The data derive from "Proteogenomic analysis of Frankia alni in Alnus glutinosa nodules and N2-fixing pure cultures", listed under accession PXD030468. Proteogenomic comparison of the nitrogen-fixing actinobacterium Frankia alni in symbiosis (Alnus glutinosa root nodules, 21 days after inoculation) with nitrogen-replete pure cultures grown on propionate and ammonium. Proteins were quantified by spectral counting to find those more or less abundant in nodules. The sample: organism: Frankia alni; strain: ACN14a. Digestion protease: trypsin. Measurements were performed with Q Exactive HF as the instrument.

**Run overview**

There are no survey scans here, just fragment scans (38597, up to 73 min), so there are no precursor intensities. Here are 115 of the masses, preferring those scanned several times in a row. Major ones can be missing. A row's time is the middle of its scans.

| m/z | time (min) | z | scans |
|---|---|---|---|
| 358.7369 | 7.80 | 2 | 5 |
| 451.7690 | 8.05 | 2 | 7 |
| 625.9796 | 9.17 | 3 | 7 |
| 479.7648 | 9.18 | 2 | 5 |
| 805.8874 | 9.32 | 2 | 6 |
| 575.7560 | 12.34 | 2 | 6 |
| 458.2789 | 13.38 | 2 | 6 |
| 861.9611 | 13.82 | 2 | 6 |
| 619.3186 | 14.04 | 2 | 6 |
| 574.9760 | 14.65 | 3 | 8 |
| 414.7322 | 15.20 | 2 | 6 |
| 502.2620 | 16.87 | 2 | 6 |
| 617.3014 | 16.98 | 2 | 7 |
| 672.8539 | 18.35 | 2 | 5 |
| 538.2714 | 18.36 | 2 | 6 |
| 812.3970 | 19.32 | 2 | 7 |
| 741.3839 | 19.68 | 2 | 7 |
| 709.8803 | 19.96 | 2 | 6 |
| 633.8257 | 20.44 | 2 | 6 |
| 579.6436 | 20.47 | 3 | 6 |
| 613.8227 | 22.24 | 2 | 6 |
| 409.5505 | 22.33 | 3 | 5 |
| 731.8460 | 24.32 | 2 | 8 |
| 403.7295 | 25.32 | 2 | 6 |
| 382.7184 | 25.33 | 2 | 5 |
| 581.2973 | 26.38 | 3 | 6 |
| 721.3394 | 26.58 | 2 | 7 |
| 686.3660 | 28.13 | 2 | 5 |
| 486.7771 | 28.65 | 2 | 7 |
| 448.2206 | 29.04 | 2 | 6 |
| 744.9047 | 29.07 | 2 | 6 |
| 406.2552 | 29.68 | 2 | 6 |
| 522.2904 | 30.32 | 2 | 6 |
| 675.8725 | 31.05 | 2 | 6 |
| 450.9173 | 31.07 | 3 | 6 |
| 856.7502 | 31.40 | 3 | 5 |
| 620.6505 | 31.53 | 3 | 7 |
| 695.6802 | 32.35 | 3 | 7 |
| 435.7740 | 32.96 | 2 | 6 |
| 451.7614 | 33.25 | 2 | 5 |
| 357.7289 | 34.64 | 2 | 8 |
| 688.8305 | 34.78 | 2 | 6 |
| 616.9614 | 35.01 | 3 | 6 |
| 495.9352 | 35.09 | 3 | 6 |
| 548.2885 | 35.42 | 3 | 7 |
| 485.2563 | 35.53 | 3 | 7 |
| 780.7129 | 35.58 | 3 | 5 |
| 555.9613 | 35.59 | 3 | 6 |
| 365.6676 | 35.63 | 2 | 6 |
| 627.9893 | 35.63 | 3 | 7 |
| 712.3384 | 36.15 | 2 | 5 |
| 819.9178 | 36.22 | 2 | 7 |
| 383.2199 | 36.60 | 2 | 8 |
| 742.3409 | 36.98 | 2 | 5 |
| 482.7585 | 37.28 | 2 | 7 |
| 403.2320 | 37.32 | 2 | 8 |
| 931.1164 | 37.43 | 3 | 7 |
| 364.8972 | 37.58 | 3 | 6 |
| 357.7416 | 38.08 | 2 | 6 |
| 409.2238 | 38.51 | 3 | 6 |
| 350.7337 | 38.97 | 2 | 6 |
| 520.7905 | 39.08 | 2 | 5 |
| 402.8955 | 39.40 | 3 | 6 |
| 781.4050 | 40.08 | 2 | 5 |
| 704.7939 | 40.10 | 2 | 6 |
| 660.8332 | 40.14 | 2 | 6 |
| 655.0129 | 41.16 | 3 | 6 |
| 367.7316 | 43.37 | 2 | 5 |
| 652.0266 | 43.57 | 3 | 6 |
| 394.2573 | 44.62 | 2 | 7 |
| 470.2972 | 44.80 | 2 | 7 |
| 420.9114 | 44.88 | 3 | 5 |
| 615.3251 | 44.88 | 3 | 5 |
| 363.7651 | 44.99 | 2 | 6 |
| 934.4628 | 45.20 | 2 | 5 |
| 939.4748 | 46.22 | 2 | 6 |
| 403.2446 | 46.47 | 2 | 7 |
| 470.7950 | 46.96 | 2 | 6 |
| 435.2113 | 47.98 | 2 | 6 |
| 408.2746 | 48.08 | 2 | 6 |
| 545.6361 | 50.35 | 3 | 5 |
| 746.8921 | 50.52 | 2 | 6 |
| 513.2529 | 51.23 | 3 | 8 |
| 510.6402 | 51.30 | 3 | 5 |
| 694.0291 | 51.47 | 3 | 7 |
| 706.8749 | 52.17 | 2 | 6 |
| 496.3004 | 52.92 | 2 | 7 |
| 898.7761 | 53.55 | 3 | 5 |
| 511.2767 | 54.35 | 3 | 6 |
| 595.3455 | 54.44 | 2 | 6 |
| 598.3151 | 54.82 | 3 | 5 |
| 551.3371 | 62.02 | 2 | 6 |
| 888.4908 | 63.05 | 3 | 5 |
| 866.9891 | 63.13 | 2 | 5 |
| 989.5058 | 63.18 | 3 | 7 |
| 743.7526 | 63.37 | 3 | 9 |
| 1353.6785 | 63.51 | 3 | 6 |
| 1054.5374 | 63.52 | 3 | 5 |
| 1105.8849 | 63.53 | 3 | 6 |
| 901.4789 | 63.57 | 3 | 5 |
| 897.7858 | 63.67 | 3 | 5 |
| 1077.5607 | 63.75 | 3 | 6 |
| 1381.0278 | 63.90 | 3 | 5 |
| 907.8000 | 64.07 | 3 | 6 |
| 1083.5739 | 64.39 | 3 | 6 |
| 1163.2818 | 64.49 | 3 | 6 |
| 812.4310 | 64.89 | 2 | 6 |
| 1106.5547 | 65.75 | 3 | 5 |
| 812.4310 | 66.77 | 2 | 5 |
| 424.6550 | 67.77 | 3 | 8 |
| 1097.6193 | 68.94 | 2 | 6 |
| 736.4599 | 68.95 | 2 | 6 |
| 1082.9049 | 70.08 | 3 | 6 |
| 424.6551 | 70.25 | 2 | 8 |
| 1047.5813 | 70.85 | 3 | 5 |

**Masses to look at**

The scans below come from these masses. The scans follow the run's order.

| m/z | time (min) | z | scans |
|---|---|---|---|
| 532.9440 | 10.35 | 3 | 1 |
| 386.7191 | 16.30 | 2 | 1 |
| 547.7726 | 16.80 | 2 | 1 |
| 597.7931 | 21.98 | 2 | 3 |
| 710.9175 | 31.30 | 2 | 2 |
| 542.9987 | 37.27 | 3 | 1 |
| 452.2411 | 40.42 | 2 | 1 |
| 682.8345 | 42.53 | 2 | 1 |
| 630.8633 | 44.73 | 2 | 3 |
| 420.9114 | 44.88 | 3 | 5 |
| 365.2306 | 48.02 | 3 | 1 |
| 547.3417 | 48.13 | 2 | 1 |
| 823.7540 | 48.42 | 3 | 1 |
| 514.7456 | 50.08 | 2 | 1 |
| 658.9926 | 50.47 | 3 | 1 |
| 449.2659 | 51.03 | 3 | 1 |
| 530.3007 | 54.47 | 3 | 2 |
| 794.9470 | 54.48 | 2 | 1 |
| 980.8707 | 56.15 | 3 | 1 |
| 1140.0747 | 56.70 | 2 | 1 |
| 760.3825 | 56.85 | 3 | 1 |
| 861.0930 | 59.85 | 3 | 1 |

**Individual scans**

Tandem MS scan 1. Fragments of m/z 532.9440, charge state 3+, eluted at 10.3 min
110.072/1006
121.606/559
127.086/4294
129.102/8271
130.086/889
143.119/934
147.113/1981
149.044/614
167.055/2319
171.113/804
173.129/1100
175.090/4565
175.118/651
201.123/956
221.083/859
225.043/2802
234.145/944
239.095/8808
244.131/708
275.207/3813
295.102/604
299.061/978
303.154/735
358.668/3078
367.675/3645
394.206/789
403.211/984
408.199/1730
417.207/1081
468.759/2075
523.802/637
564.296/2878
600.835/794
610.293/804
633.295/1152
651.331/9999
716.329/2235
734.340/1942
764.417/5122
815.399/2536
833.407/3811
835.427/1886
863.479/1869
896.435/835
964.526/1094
Assignment: AMGHHVTVISSSDKK
Est. probability: 0.99
Peak assignments: y6 = 651.33; y1-18 = 129.10; y7 = 764.42; a2 = 175.09; y2 = 275.21; b8 = 833.41; b7^2 = 367.68; b7-18^2 = 358.67; y5 = 564.30; b8-18 = 815.40; b7-18 = 716.33; y1 = 147.11; b7 = 734.34; y8 = 863.48; b8-18^2 = 408.20; b6 = 633.30; internal-VT-28 = 173.13; y9 = 964.53; b8^2 = 417.21; immonium H = 110.07; internal-VT = 201.12; y1-17 = 130.09; y11^2 = 600.84; internal-DK = 244.13

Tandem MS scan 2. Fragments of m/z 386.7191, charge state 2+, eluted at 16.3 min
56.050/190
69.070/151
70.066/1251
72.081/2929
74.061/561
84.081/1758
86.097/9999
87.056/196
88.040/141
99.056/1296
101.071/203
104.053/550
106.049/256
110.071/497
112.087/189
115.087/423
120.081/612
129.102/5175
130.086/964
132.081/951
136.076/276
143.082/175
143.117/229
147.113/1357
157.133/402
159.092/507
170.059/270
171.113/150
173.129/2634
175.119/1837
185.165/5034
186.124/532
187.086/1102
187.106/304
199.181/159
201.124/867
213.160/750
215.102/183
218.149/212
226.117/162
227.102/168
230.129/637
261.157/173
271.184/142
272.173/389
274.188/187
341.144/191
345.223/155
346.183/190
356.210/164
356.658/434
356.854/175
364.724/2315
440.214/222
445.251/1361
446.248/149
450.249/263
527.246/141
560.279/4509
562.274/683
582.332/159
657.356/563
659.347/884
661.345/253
Assignment: IVDVNGR
Est. probability: 0.45
Other candidates: LVDVNGR (confidence 0.45)
Peak assignments (top candidate): immonium L/I = 86.10; a2 = 185.17; y5 = 560.28; immonium V = 72.08; y1 = 175.12; y4 = 445.25; y6 = 659.35; b2 = 213.16; internal-VD-28 = 187.11; immonium N = 87.06; y3 = 346.18; immonium R-17 = 112.09; internal-VD = 215.10; immonium D = 88.04

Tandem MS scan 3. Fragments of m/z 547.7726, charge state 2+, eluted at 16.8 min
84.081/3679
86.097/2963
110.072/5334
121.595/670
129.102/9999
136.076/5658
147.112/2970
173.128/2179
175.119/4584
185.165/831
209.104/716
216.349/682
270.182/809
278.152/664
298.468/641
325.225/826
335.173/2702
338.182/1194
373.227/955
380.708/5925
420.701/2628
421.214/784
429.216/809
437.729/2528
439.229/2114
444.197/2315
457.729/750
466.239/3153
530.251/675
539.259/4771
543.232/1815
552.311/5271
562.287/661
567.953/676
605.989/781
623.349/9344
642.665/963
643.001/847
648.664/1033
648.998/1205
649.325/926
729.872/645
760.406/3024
Assignment: YGNHALTYR
Est. probability: 0.99
Peak assignments: y5 = 623.35; y6^2 = 380.71; immonium Y = 136.08; immonium H = 110.07; y4 = 552.31; prec-17^2 = 539.26; y1 = 175.12; y8^2 = 466.24; y6 = 760.41; immonium L/I = 86.10; y7^2 = 437.73; y3 = 439.23; b5 = 543.23; y2 = 338.18; y7-17^2 = 429.22; y3-18 = 421.21; y8-17^2 = 457.73; internal-HA = 209.10

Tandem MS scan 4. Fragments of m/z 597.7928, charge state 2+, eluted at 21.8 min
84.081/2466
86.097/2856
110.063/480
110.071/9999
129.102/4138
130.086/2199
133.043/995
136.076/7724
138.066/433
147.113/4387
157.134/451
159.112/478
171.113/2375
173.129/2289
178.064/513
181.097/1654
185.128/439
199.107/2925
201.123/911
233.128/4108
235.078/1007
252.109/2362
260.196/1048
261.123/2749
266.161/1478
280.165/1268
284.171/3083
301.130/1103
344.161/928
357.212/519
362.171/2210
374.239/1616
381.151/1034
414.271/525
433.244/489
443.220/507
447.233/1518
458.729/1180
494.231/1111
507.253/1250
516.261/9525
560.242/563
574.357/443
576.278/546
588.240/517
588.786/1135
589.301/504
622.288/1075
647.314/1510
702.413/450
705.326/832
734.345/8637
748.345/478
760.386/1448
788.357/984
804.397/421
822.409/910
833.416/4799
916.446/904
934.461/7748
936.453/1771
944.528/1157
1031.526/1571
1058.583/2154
Assignment: none found
A peptide near this m/z would explain some peaks: HNEIQTVNIK, charge 2, m/z 598.32; its peaks: y1 = 147.11; b2 = 252.11; y2 = 260.20; y3 = 374.24; b3 = 381.15; y5 = 574.36; y6 = 702.41; b7 = 822.41; b8 = 936.45; y9 = 1058.58

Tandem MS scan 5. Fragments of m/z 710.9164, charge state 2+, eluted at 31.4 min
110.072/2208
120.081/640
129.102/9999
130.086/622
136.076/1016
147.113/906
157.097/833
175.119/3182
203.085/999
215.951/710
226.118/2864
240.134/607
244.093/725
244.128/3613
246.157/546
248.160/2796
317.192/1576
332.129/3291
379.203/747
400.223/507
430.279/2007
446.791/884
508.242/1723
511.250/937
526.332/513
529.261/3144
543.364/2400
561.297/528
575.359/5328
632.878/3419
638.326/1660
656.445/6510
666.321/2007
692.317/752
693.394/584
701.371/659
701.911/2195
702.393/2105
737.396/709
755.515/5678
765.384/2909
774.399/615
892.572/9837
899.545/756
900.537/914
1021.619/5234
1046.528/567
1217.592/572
Assignment: none found

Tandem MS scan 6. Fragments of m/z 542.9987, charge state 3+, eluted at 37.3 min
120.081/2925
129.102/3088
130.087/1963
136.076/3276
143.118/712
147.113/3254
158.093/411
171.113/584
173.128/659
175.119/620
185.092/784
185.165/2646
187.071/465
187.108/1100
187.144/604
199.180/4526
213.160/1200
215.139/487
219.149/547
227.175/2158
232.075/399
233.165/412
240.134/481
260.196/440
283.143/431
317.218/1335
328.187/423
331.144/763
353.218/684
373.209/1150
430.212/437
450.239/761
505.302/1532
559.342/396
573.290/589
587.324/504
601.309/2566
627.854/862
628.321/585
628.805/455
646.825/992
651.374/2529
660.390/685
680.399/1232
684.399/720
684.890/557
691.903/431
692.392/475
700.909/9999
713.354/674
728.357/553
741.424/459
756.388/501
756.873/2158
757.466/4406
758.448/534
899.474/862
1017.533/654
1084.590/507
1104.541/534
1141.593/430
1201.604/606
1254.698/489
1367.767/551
Assignment: ILVKRDELTLEGIK
Est. probability: 0.99
Peak assignments: y12^2 = 700.91; a2 = 199.18; y1 = 147.11; y1-18 = 129.10; internal-LV-28 = 185.17; y11^2 = 651.37; b2 = 227.18; y1-17 = 130.09; y13^3 = 505.30; y3 = 317.22; internal-LV = 213.16; b12^2 = 684.40; internal-GI-28 = 143.12; y6 = 660.39; y9 = 1017.53; internal-LT-28 = 187.14; internal-GI = 171.11; b12 = 1367.77; y10^2 = 587.32; internal-LT = 215.14; y12-17^2 = 692.39; internal-EG = 187.07; y2 = 260.20; y12-18^2 = 691.90; y5 = 559.34

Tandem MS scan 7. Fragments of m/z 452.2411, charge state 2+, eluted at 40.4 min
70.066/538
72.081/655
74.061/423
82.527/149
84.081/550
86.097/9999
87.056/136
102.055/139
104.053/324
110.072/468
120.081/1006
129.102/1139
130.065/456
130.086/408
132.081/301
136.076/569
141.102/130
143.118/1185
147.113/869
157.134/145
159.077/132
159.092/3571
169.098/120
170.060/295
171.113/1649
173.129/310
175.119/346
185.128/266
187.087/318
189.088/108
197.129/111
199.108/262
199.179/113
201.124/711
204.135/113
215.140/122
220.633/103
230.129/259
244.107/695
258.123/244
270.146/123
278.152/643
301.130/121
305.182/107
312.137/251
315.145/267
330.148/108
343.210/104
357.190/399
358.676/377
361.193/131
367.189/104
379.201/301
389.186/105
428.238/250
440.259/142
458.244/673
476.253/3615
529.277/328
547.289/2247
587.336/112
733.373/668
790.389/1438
Assignment: LGWAPTMK
Est. probability: 0.99
Peak assignments: immonium L/I = 86.10; y4 = 476.25; immonium W = 159.09; y5 = 547.29; b2 = 171.11; y7 = 790.39; a2 = 143.12; y1-18 = 129.10; y1 = 147.11; internal-GW = 244.11; y4-18 = 458.24; y6 = 733.37; y2 = 278.15; immonium K-17 = 84.08; immonium P = 70.07; immonium T = 74.06; y1-17 = 130.09; b3 = 357.19; y6-17^2 = 358.68; y5-18 = 529.28; immonium M = 104.05; y3 = 379.20; internal-GWA = 315.15; internal-PT = 199.11; internal-WA-28 = 230.13; internal-PTM-18 = 312.14; internal-WA = 258.12; y3-18 = 361.19; internal-AP-28 = 141.10; internal-APT = 270.15; internal-AP = 169.10; internal-PTM = 330.15; y6^2 = 367.19

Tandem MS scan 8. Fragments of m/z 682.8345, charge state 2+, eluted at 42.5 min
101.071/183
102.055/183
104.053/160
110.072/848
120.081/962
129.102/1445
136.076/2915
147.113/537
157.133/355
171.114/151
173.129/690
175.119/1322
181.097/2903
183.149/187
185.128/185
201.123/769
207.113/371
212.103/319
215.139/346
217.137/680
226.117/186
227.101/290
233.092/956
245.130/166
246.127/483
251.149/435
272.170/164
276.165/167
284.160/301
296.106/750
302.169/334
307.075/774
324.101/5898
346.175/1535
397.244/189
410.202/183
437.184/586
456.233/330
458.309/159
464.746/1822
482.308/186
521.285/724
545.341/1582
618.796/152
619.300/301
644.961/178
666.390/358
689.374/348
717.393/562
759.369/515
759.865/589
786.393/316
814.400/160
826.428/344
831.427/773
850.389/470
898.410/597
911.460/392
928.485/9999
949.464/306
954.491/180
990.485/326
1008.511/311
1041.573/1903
Assignment: YC(+57.02)LPNGDSGIIR
Est. probability: 0.95
Peak assignments: y9 = 928.49; b2 = 324.10; immonium Y = 136.08; y10 = 1041.57; y9^2 = 464.75; y5 = 545.34; y1 = 175.12; y8 = 831.43; a2 = 296.11; y10^2 = 521.29; b3 = 437.18; y7 = 717.39; y9-17 = 911.46; y9-17^2 = 456.23; internal-PN = 212.10; y8-17 = 814.40; y4 = 458.31; internal-GI = 171.11

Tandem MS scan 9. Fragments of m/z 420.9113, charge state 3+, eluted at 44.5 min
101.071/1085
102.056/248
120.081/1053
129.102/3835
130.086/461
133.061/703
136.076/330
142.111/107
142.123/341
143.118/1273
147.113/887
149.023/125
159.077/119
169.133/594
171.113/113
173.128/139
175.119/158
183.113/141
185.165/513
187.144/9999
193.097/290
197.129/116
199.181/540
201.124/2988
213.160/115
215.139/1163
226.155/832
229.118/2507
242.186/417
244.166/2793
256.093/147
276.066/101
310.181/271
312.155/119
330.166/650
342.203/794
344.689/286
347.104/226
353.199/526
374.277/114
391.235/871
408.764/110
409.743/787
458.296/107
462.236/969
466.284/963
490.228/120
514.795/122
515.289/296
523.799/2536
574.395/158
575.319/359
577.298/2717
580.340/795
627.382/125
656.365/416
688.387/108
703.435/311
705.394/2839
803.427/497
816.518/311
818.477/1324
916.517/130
Assignment: TLDLIMILNSK
Est. probability: 0.95
Peak assignments: a2 = 187.14; y1-18 = 129.10; internal-LD-28 = 201.12; y6 = 705.39; y9^2 = 523.80; internal-LD = 229.12; y7 = 818.48; b2 = 215.14; y8^2 = 466.28; y1 = 147.11; y10^2 = 580.34; internal-LDL = 342.20; y7^2 = 409.74; b3 = 330.17; y6^2 = 353.20; y1-17 = 130.09; y9-17^2 = 515.29; y6-17^2 = 344.69; y9-18^2 = 514.80; b3-18 = 312.16; b2-18 = 197.13

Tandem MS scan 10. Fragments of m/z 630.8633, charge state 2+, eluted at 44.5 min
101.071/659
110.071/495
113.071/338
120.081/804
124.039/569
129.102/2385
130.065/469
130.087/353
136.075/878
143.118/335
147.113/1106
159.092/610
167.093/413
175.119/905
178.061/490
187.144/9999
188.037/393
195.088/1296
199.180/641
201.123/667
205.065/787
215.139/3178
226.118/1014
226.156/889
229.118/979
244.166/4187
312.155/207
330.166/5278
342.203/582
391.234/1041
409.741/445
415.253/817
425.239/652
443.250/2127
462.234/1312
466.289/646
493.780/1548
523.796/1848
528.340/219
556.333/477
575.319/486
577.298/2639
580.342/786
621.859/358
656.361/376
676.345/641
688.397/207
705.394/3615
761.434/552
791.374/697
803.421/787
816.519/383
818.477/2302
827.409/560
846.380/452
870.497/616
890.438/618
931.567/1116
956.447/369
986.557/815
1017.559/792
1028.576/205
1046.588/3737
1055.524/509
The same neutral mass as scan 9, at another charge and at about the same time. Shared peaks include scan 9's b3, y1, y6, y7, y7^2, y8^2, y9^2 and y10^2.
Assignment: TLDLIMILNSK
Est. probability: 0.95
Peak assignments: a2 = 187.14; b3 = 330.17; y9 = 1046.59; y6 = 705.39; b2 = 215.14; y1-18 = 129.10; y7 = 818.48; b4 = 443.25; y9^2 = 523.80; y8 = 931.57; y1 = 147.11; internal-LD = 229.12; a4 = 415.25; y10^2 = 580.34; internal-LD-28 = 201.12; b4-18 = 425.24; y8^2 = 466.29; internal-LDL = 342.20; b5 = 556.33; y7^2 = 409.74; prec-18^2 = 621.86; y1-17 = 130.09; a5 = 528.34; b3-18 = 312.16; y9-18 = 1028.58

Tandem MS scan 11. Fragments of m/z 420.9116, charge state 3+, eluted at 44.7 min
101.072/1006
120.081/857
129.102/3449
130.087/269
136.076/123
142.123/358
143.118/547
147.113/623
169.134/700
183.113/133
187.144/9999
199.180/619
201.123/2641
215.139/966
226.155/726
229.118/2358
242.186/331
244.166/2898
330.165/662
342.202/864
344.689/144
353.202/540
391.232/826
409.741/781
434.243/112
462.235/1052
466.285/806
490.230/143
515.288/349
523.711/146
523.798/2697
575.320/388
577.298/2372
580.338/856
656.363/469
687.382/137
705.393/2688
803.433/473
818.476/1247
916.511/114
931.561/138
Same precursor as scan 9 and at about the same time. The peaks in common include scan 9's y1, y6, y6^2, y7, y7^2, y8^2, y9^2 and y10^2.
Assignment: TLDLIMILNSK
Est. probability: 0.99
Peak assignments: a2 = 187.14; y1-18 = 129.10; y9^2 = 523.80; y6 = 705.39; internal-LD-28 = 201.12; internal-LD = 229.12; y7 = 818.48; b2 = 215.14; internal-LDL = 342.20; y10^2 = 580.34; y8^2 = 466.29; y7^2 = 409.74; b3 = 330.17; y1 = 147.11; y6^2 = 353.20; y9-17^2 = 515.29; y1-17 = 130.09; y6-17^2 = 344.69; y8 = 931.56; b6 = 687.38

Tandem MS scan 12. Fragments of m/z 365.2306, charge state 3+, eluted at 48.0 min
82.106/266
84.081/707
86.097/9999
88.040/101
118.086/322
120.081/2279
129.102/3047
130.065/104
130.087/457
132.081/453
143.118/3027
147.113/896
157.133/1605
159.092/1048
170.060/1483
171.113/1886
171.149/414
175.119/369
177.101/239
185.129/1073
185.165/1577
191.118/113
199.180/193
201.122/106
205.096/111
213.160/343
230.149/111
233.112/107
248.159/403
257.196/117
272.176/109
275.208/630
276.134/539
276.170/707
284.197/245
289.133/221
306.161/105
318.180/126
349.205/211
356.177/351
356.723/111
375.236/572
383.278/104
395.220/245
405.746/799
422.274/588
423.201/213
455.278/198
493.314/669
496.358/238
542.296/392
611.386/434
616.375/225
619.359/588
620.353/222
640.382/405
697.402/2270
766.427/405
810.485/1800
Assignment: IAVLGFAFKK
Est. probability: 0.70
Other candidates: VAILGFAFKK (confidence 0.30)
Peak assignments (top candidate): immonium L/I = 86.10; y1-18 = 129.10; internal-AV-28 = 143.12; immonium F = 120.08; y6 = 697.40; internal-AV = 171.11; y7 = 810.49; a2 = 157.13; internal-VL-28 = 185.17; b2 = 185.13; y1 = 147.11; y7^2 = 405.75; immonium K-17 = 84.08; internal-FK = 276.17; y4 = 493.31; y2 = 275.21; y3 = 422.27; internal-GFA = 276.13; y1-17 = 130.09; y5 = 640.38; internal-VL = 213.16; b3 = 284.20; internal-GF-28 = 177.10; internal-GFAF = 423.20; y6^2 = 349.21; y8^2 = 455.28; internal-LGF = 318.18; y2-18 = 257.20; internal-GF = 205.10

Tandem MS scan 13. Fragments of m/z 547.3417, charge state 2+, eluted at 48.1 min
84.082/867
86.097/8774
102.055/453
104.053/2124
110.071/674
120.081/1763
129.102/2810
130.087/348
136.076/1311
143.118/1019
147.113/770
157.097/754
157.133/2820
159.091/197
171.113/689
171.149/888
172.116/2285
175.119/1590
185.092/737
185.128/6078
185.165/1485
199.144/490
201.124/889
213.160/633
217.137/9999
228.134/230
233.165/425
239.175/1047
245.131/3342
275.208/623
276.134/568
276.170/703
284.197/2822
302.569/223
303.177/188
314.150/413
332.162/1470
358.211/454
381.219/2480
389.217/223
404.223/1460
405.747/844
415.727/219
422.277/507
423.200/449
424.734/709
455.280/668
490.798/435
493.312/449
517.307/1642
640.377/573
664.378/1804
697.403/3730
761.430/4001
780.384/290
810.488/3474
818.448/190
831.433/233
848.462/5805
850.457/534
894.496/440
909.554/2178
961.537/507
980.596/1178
Assignment: IAVLGFAFKK
Est. probability: 0.99
Peak assignments: immonium L/I = 86.10; b2 = 185.13; y6 = 697.40; y7 = 810.49; b3 = 284.20; a2 = 157.13; y1-18 = 129.10; y8 = 909.55; immonium F = 120.08; y9 = 980.60; immonium K-17 = 84.08; y7^2 = 405.75; y1 = 147.11; y8^2 = 455.28; y2 = 275.21; y5 = 640.38; internal-GFA = 276.13; y3 = 422.28; internal-GFAF = 423.20; y4 = 493.31; y9^2 = 490.80; y1-17 = 130.09; internal-LGFA = 389.22
Looks chimeric with: MISPFLTQR, charge 2, m/z 546.80; its peaks: y1 = 175.12; b2 = 245.13; y2 = 303.18; b3 = 332.16; y3 = 404.22; y4 = 517.31; y5 = 664.38; y6 = 761.43; y7 = 848.46

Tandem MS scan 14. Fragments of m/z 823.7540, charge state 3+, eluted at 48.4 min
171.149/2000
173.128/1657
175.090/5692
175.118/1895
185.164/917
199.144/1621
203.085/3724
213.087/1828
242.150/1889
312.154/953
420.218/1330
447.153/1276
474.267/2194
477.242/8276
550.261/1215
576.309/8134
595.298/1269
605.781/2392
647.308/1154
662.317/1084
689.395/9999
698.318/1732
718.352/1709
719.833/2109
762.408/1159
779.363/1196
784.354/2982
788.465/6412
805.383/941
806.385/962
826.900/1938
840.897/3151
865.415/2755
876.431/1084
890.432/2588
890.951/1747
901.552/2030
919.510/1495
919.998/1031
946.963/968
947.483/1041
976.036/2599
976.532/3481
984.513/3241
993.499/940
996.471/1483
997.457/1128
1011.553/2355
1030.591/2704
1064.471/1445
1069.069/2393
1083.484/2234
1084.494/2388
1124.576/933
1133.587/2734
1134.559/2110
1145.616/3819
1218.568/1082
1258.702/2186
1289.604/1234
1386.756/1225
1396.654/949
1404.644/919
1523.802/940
Assignment: no reliable match

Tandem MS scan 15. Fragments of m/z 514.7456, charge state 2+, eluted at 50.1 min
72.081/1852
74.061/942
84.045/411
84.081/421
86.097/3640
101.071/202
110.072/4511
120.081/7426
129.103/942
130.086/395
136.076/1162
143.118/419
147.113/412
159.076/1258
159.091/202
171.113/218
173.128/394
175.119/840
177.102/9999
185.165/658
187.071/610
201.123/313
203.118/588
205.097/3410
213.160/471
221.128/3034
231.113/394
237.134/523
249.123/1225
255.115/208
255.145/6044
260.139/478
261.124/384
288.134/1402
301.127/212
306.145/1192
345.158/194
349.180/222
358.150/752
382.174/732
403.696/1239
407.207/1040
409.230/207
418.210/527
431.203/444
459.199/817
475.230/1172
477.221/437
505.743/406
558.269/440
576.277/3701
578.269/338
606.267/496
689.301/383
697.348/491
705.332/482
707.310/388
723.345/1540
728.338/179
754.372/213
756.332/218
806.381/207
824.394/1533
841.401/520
Assignment: GFTFTGYHV
Est. probability: 0.99
Peak assignments: a2 = 177.10; immonium F = 120.08; y2 = 255.15; immonium H = 110.07; y5 = 576.28; b2 = 205.10; internal-FT-28 = 221.13; immonium V = 72.08; y6 = 723.35; y7 = 824.39; b3-18 = 288.13; internal-TG = 159.08; y7-18^2 = 403.70; internal-FT = 249.12; b3 = 306.15; y4 = 475.23; immonium Y = 136.08; immonium T = 74.06; internal-TGYH = 459.20; internal-GYH = 358.15; y3 = 418.21; y2-18 = 237.13; y6-18 = 705.33; y5-18 = 558.27; prec-18^2 = 505.74; internal-FT-18 = 231.11; b7-18 = 756.33; internal-YH = 301.13; y7-18 = 806.38

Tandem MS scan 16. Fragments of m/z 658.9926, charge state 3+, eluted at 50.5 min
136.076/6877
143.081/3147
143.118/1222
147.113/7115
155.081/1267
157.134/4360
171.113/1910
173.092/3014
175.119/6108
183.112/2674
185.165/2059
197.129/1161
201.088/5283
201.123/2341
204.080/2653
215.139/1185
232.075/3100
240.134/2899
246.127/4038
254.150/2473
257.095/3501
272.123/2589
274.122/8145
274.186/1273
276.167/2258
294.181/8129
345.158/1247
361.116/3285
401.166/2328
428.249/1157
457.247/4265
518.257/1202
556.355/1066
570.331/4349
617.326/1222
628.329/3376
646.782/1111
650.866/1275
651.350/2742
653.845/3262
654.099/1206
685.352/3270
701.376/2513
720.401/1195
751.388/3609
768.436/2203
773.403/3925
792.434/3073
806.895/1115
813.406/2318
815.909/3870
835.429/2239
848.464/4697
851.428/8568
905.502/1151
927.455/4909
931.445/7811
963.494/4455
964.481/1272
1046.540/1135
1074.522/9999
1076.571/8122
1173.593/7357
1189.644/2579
Assignment: IC(+57.02)AEAEKVFNQDLYFK
Est. probability: 0.99
Peak assignments: y8 = 1074.52; y14^2 = 851.43; b2 = 274.12; y2 = 294.18; y15^2 = 931.45; y9 = 1173.59; y1 = 147.11; immonium Y = 136.08; internal-AE = 201.09; y7 = 927.46; y4 = 570.33; y3 = 457.25; a2 = 246.13; y13^2 = 815.91; y12^2 = 751.39; internal-C(+57.02)AE = 361.12; y5 = 685.35; internal-C(+57.02)A = 232.08; internal-AE-28 = 173.09; y10^2 = 651.35; internal-C(+57.02)A-28 = 204.08; internal-AEA = 272.12; internal-AEAE = 401.17; y6 = 813.41; b3 = 345.16; internal-AEKV = 428.25; y13-18^2 = 806.90

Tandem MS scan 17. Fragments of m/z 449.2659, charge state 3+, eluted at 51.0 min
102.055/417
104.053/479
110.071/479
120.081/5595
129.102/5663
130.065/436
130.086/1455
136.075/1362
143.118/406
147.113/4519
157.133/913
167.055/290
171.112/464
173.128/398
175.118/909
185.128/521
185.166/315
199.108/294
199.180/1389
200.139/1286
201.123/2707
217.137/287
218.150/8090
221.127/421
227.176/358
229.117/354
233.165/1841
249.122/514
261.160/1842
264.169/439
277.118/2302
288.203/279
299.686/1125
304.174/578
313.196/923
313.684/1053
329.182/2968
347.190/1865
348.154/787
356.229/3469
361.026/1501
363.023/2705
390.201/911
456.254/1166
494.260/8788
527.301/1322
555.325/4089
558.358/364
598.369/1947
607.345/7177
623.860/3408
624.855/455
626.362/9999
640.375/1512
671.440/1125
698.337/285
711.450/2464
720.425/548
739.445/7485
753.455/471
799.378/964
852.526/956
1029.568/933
Assignment: VGRLEALLFEAK
Est. probability: 0.99
Peak assignments: b6 = 626.36; y4 = 494.26; y2 = 218.15; b7 = 739.45; y5 = 607.35; a2 = 129.10; immonium F = 120.08; y1 = 147.11; b5 = 555.33; y11^2 = 623.86; y3-18 = 329.18; y2-17 = 201.12; a7 = 711.45; internal-FE = 277.12; a6 = 598.37; y3 = 347.19; internal-LF = 261.16; internal-LF-28 = 233.17; y1-17 = 130.09; internal-LL-28 = 199.18; y2-18 = 200.14; internal-GRLE = 456.25; b6^2 = 313.68; b8 = 852.53; b3 = 313.20; internal-AL-28 = 157.13; internal-LFE = 390.20; internal-FEA = 348.15; y5^2 = 304.17; y6 = 720.43; internal-AL = 185.13; internal-FE-28 = 249.12; immonium E = 102.06; internal-LL = 227.18

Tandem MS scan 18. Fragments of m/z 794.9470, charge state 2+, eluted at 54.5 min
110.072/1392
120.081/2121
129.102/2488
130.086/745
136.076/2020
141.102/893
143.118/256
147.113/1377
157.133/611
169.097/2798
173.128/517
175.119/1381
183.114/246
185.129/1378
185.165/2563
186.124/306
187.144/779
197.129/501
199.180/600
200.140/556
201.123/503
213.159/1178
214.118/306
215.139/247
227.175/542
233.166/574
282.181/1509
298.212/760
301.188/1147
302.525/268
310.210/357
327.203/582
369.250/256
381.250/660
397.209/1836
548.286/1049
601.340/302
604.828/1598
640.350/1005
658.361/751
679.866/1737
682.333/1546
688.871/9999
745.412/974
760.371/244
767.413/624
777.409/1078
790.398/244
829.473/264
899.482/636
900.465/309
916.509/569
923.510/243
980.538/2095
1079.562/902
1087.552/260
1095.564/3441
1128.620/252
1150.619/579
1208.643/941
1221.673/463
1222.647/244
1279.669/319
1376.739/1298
Assignment: VLPALN(+0.98)GKLTGMAFR
Est. probability: 0.99
Peak assignments: y13^2 = 688.87; y10 = 1095.56; internal-PA = 169.10; a2 = 185.17; immonium F = 120.08; y9 = 980.54; internal-PALN(+0.98) = 397.21; y13-18^2 = 679.87; y11^2 = 604.83; y6 = 682.33; internal-LPA = 282.18; y1 = 175.12; internal-AL = 185.13; y13 = 1376.74; b2 = 213.16; y7-18 = 777.41; y10^2 = 548.29; y12^2 = 640.35; y14^2 = 745.41; y11 = 1208.64; internal-PA-28 = 141.10; internal-LT-28 = 187.14; b4 = 381.25; internal-AL-28 = 157.13; internal-LT-18 = 197.13; b3 = 310.21; y12 = 1279.67; internal-GK = 186.12; internal-LT = 215.14; y8 = 923.51

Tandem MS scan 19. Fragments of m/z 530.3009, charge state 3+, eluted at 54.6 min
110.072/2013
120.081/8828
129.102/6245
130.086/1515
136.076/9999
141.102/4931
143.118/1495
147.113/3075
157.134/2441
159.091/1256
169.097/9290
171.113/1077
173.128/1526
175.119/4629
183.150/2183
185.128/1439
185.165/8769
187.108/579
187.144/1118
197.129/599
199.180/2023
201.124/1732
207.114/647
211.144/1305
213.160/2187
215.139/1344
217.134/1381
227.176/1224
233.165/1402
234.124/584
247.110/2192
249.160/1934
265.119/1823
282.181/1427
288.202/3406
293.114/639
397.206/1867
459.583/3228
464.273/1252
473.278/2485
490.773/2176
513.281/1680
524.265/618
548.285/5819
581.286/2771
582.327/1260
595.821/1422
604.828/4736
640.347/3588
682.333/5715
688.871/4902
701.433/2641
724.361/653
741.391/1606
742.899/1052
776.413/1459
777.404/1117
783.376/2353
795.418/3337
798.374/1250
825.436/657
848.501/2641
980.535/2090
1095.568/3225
Same neutral mass as scan 18, at another charge and at about the same time. Recurring here: that scan's y1, y6, y9, y10, y10^2, y11^2, y12^2 and y13^2.
Assignment: VLPALN(+0.98)GKLTGMAFR
Est. probability: 0.99
Peak assignments: immonium F = 120.08; a2 = 185.17; y10^2 = 548.29; y6 = 682.33; y13^2 = 688.87; y11^2 = 604.83; y1 = 175.12; y12^2 = 640.35; y7 = 795.42; y13^3 = 459.58; y10 = 1095.57; y5 = 581.29; b2 = 213.16; y9^2 = 490.77; y9 = 980.54; internal-PALN(+0.98) = 397.21; internal-LPA = 282.18; y11-18^2 = 595.82; internal-PALN(+0.98)GK = 582.33; y7-18 = 777.40; y4 = 524.27

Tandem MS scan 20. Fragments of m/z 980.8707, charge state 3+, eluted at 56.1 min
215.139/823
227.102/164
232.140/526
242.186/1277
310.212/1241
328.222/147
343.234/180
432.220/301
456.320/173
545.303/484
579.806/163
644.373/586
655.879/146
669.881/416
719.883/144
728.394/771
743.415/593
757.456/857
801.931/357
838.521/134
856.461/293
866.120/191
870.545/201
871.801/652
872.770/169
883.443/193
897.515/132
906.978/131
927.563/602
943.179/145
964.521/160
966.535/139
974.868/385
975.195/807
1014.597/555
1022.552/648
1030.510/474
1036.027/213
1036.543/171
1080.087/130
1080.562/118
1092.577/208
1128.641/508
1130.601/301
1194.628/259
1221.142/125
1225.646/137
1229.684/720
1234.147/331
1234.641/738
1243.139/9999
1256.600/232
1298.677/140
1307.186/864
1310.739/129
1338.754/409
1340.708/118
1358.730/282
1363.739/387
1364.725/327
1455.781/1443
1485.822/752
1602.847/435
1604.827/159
Assignment: no peptide assigned

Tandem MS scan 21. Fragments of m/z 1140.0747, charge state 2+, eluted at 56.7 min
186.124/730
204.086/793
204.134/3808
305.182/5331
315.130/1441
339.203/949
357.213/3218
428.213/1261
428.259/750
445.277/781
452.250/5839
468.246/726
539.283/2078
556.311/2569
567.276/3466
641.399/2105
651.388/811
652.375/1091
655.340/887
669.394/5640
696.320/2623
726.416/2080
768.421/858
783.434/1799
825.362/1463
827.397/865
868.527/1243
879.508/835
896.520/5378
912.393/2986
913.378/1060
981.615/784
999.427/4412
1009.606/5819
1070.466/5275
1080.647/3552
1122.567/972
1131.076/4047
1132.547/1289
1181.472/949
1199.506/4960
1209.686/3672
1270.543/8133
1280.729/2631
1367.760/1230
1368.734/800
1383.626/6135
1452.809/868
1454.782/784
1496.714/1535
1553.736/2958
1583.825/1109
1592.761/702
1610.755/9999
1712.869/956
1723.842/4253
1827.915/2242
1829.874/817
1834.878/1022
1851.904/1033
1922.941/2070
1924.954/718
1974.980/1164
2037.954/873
Assignment: no peptide assigned

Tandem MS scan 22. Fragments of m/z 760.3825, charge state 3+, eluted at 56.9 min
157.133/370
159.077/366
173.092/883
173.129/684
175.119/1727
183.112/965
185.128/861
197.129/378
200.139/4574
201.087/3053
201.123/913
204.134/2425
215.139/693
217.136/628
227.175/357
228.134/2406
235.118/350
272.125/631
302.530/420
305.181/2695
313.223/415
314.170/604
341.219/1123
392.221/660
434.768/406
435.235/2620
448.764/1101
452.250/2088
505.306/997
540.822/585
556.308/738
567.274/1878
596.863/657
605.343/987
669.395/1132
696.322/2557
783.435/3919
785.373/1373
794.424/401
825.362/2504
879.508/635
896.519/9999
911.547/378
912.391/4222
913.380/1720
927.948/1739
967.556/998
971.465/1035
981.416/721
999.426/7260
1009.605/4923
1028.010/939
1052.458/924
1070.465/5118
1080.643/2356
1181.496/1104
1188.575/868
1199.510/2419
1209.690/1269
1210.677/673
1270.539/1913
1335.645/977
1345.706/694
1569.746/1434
Assignment: KLD(+14.02)GQLGGLLSEASAEEDFTGK
Est. probability: 0.70
Other candidates: K(+14.02)LDGQLGGLLSEASAEEDFTGK (confidence 0.15)
Peak assignments (top candidate): b9 = 896.52; b10 = 1009.61; b8 = 783.44; y3 = 305.18; y6 = 696.32; y7 = 825.36; y2 = 204.13; internal-LGG = 228.13; y4 = 452.25; y12 = 1270.54; y5 = 567.27; b6 = 669.40; internal-LGGL = 341.22; b9^2 = 448.76; b10^2 = 505.31; b5 = 556.31; b8^2 = 392.22

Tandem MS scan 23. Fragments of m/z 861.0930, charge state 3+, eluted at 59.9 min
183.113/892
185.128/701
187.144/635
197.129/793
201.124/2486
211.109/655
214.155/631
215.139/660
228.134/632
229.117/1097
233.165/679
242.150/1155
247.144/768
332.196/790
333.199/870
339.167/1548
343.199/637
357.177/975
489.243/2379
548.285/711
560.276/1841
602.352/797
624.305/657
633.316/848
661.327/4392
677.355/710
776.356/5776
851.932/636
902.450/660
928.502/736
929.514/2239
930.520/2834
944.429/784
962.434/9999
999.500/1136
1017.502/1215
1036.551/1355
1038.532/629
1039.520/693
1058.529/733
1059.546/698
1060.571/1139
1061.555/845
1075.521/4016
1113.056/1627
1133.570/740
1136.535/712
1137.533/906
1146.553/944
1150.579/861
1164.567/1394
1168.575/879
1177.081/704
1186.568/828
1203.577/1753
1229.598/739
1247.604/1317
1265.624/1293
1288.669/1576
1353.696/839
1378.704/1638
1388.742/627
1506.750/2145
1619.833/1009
Assignment: EVQFEDRLFTLQIWDTAGQER
Est. probability: 0.99
Peak assignments: y8 = 962.43; y7 = 776.36; y6 = 661.33; y9 = 1075.52; a2 = 201.12; y4 = 489.24; b12 = 1506.75; y5 = 560.28; y10 = 1203.58; b11 = 1378.70; y18^2 = 1113.06; b3-18 = 339.17; b9 = 1164.57; b10-18 = 1247.60; b10 = 1265.62; b8 = 1017.50; internal-LQ = 242.15; b8-18 = 999.50; b2 = 229.12; b13 = 1619.83; b3 = 357.18; b9-18 = 1146.55; y19-17^2 = 1168.58; b10^2 = 633.32; internal-TL-18 = 197.13; y8-18 = 944.43; y19^2 = 1177.08; y17^2 = 1039.52; internal-TL = 215.14; b10-18^2 = 624.31; b2-18 = 211.11; internal-TLQ = 343.20; internal-TL-28 = 187.14; internal-VQ = 228.13; internal-LQ-28 = 214.16

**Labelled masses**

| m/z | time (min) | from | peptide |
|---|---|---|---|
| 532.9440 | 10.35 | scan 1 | AMGHHVTVISSSDKK |
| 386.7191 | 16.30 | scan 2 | IVDVNGR (I or L uncertain) |
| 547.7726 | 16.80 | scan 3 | YGNHALTYR |
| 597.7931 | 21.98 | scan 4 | unknown |
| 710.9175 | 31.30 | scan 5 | unknown |
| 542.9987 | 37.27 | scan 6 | ILVKRDELTLEGIK |
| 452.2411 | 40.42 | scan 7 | LGWAPTMK |
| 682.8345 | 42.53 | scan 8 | YC(+57.02)LPNGDSGIIR |
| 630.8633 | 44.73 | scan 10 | TLDLIMILNSK |
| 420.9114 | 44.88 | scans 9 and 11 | TLDLIMILNSK |
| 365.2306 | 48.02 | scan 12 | IAVLGFAFKK (uncertain) |
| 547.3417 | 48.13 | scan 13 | IAVLGFAFKK |
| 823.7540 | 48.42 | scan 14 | unknown |
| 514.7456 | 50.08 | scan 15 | GFTFTGYHV |
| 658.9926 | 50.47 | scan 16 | IC(+57.02)AEAEKVFNQDLYFK |
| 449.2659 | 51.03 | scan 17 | VGRLEALLFEAK |
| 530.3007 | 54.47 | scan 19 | VLPALN(+0.98)GKLTGMAFR |
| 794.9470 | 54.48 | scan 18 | VLPALN(+0.98)GKLTGMAFR |
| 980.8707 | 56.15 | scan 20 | unknown |
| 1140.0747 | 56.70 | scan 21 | unknown |
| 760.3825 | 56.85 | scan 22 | KLD(+14.02)GQLGGLLSEASAEEDFTGK (site uncertain) |
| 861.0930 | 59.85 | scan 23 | EVQFEDRLFTLQIWDTAGQER |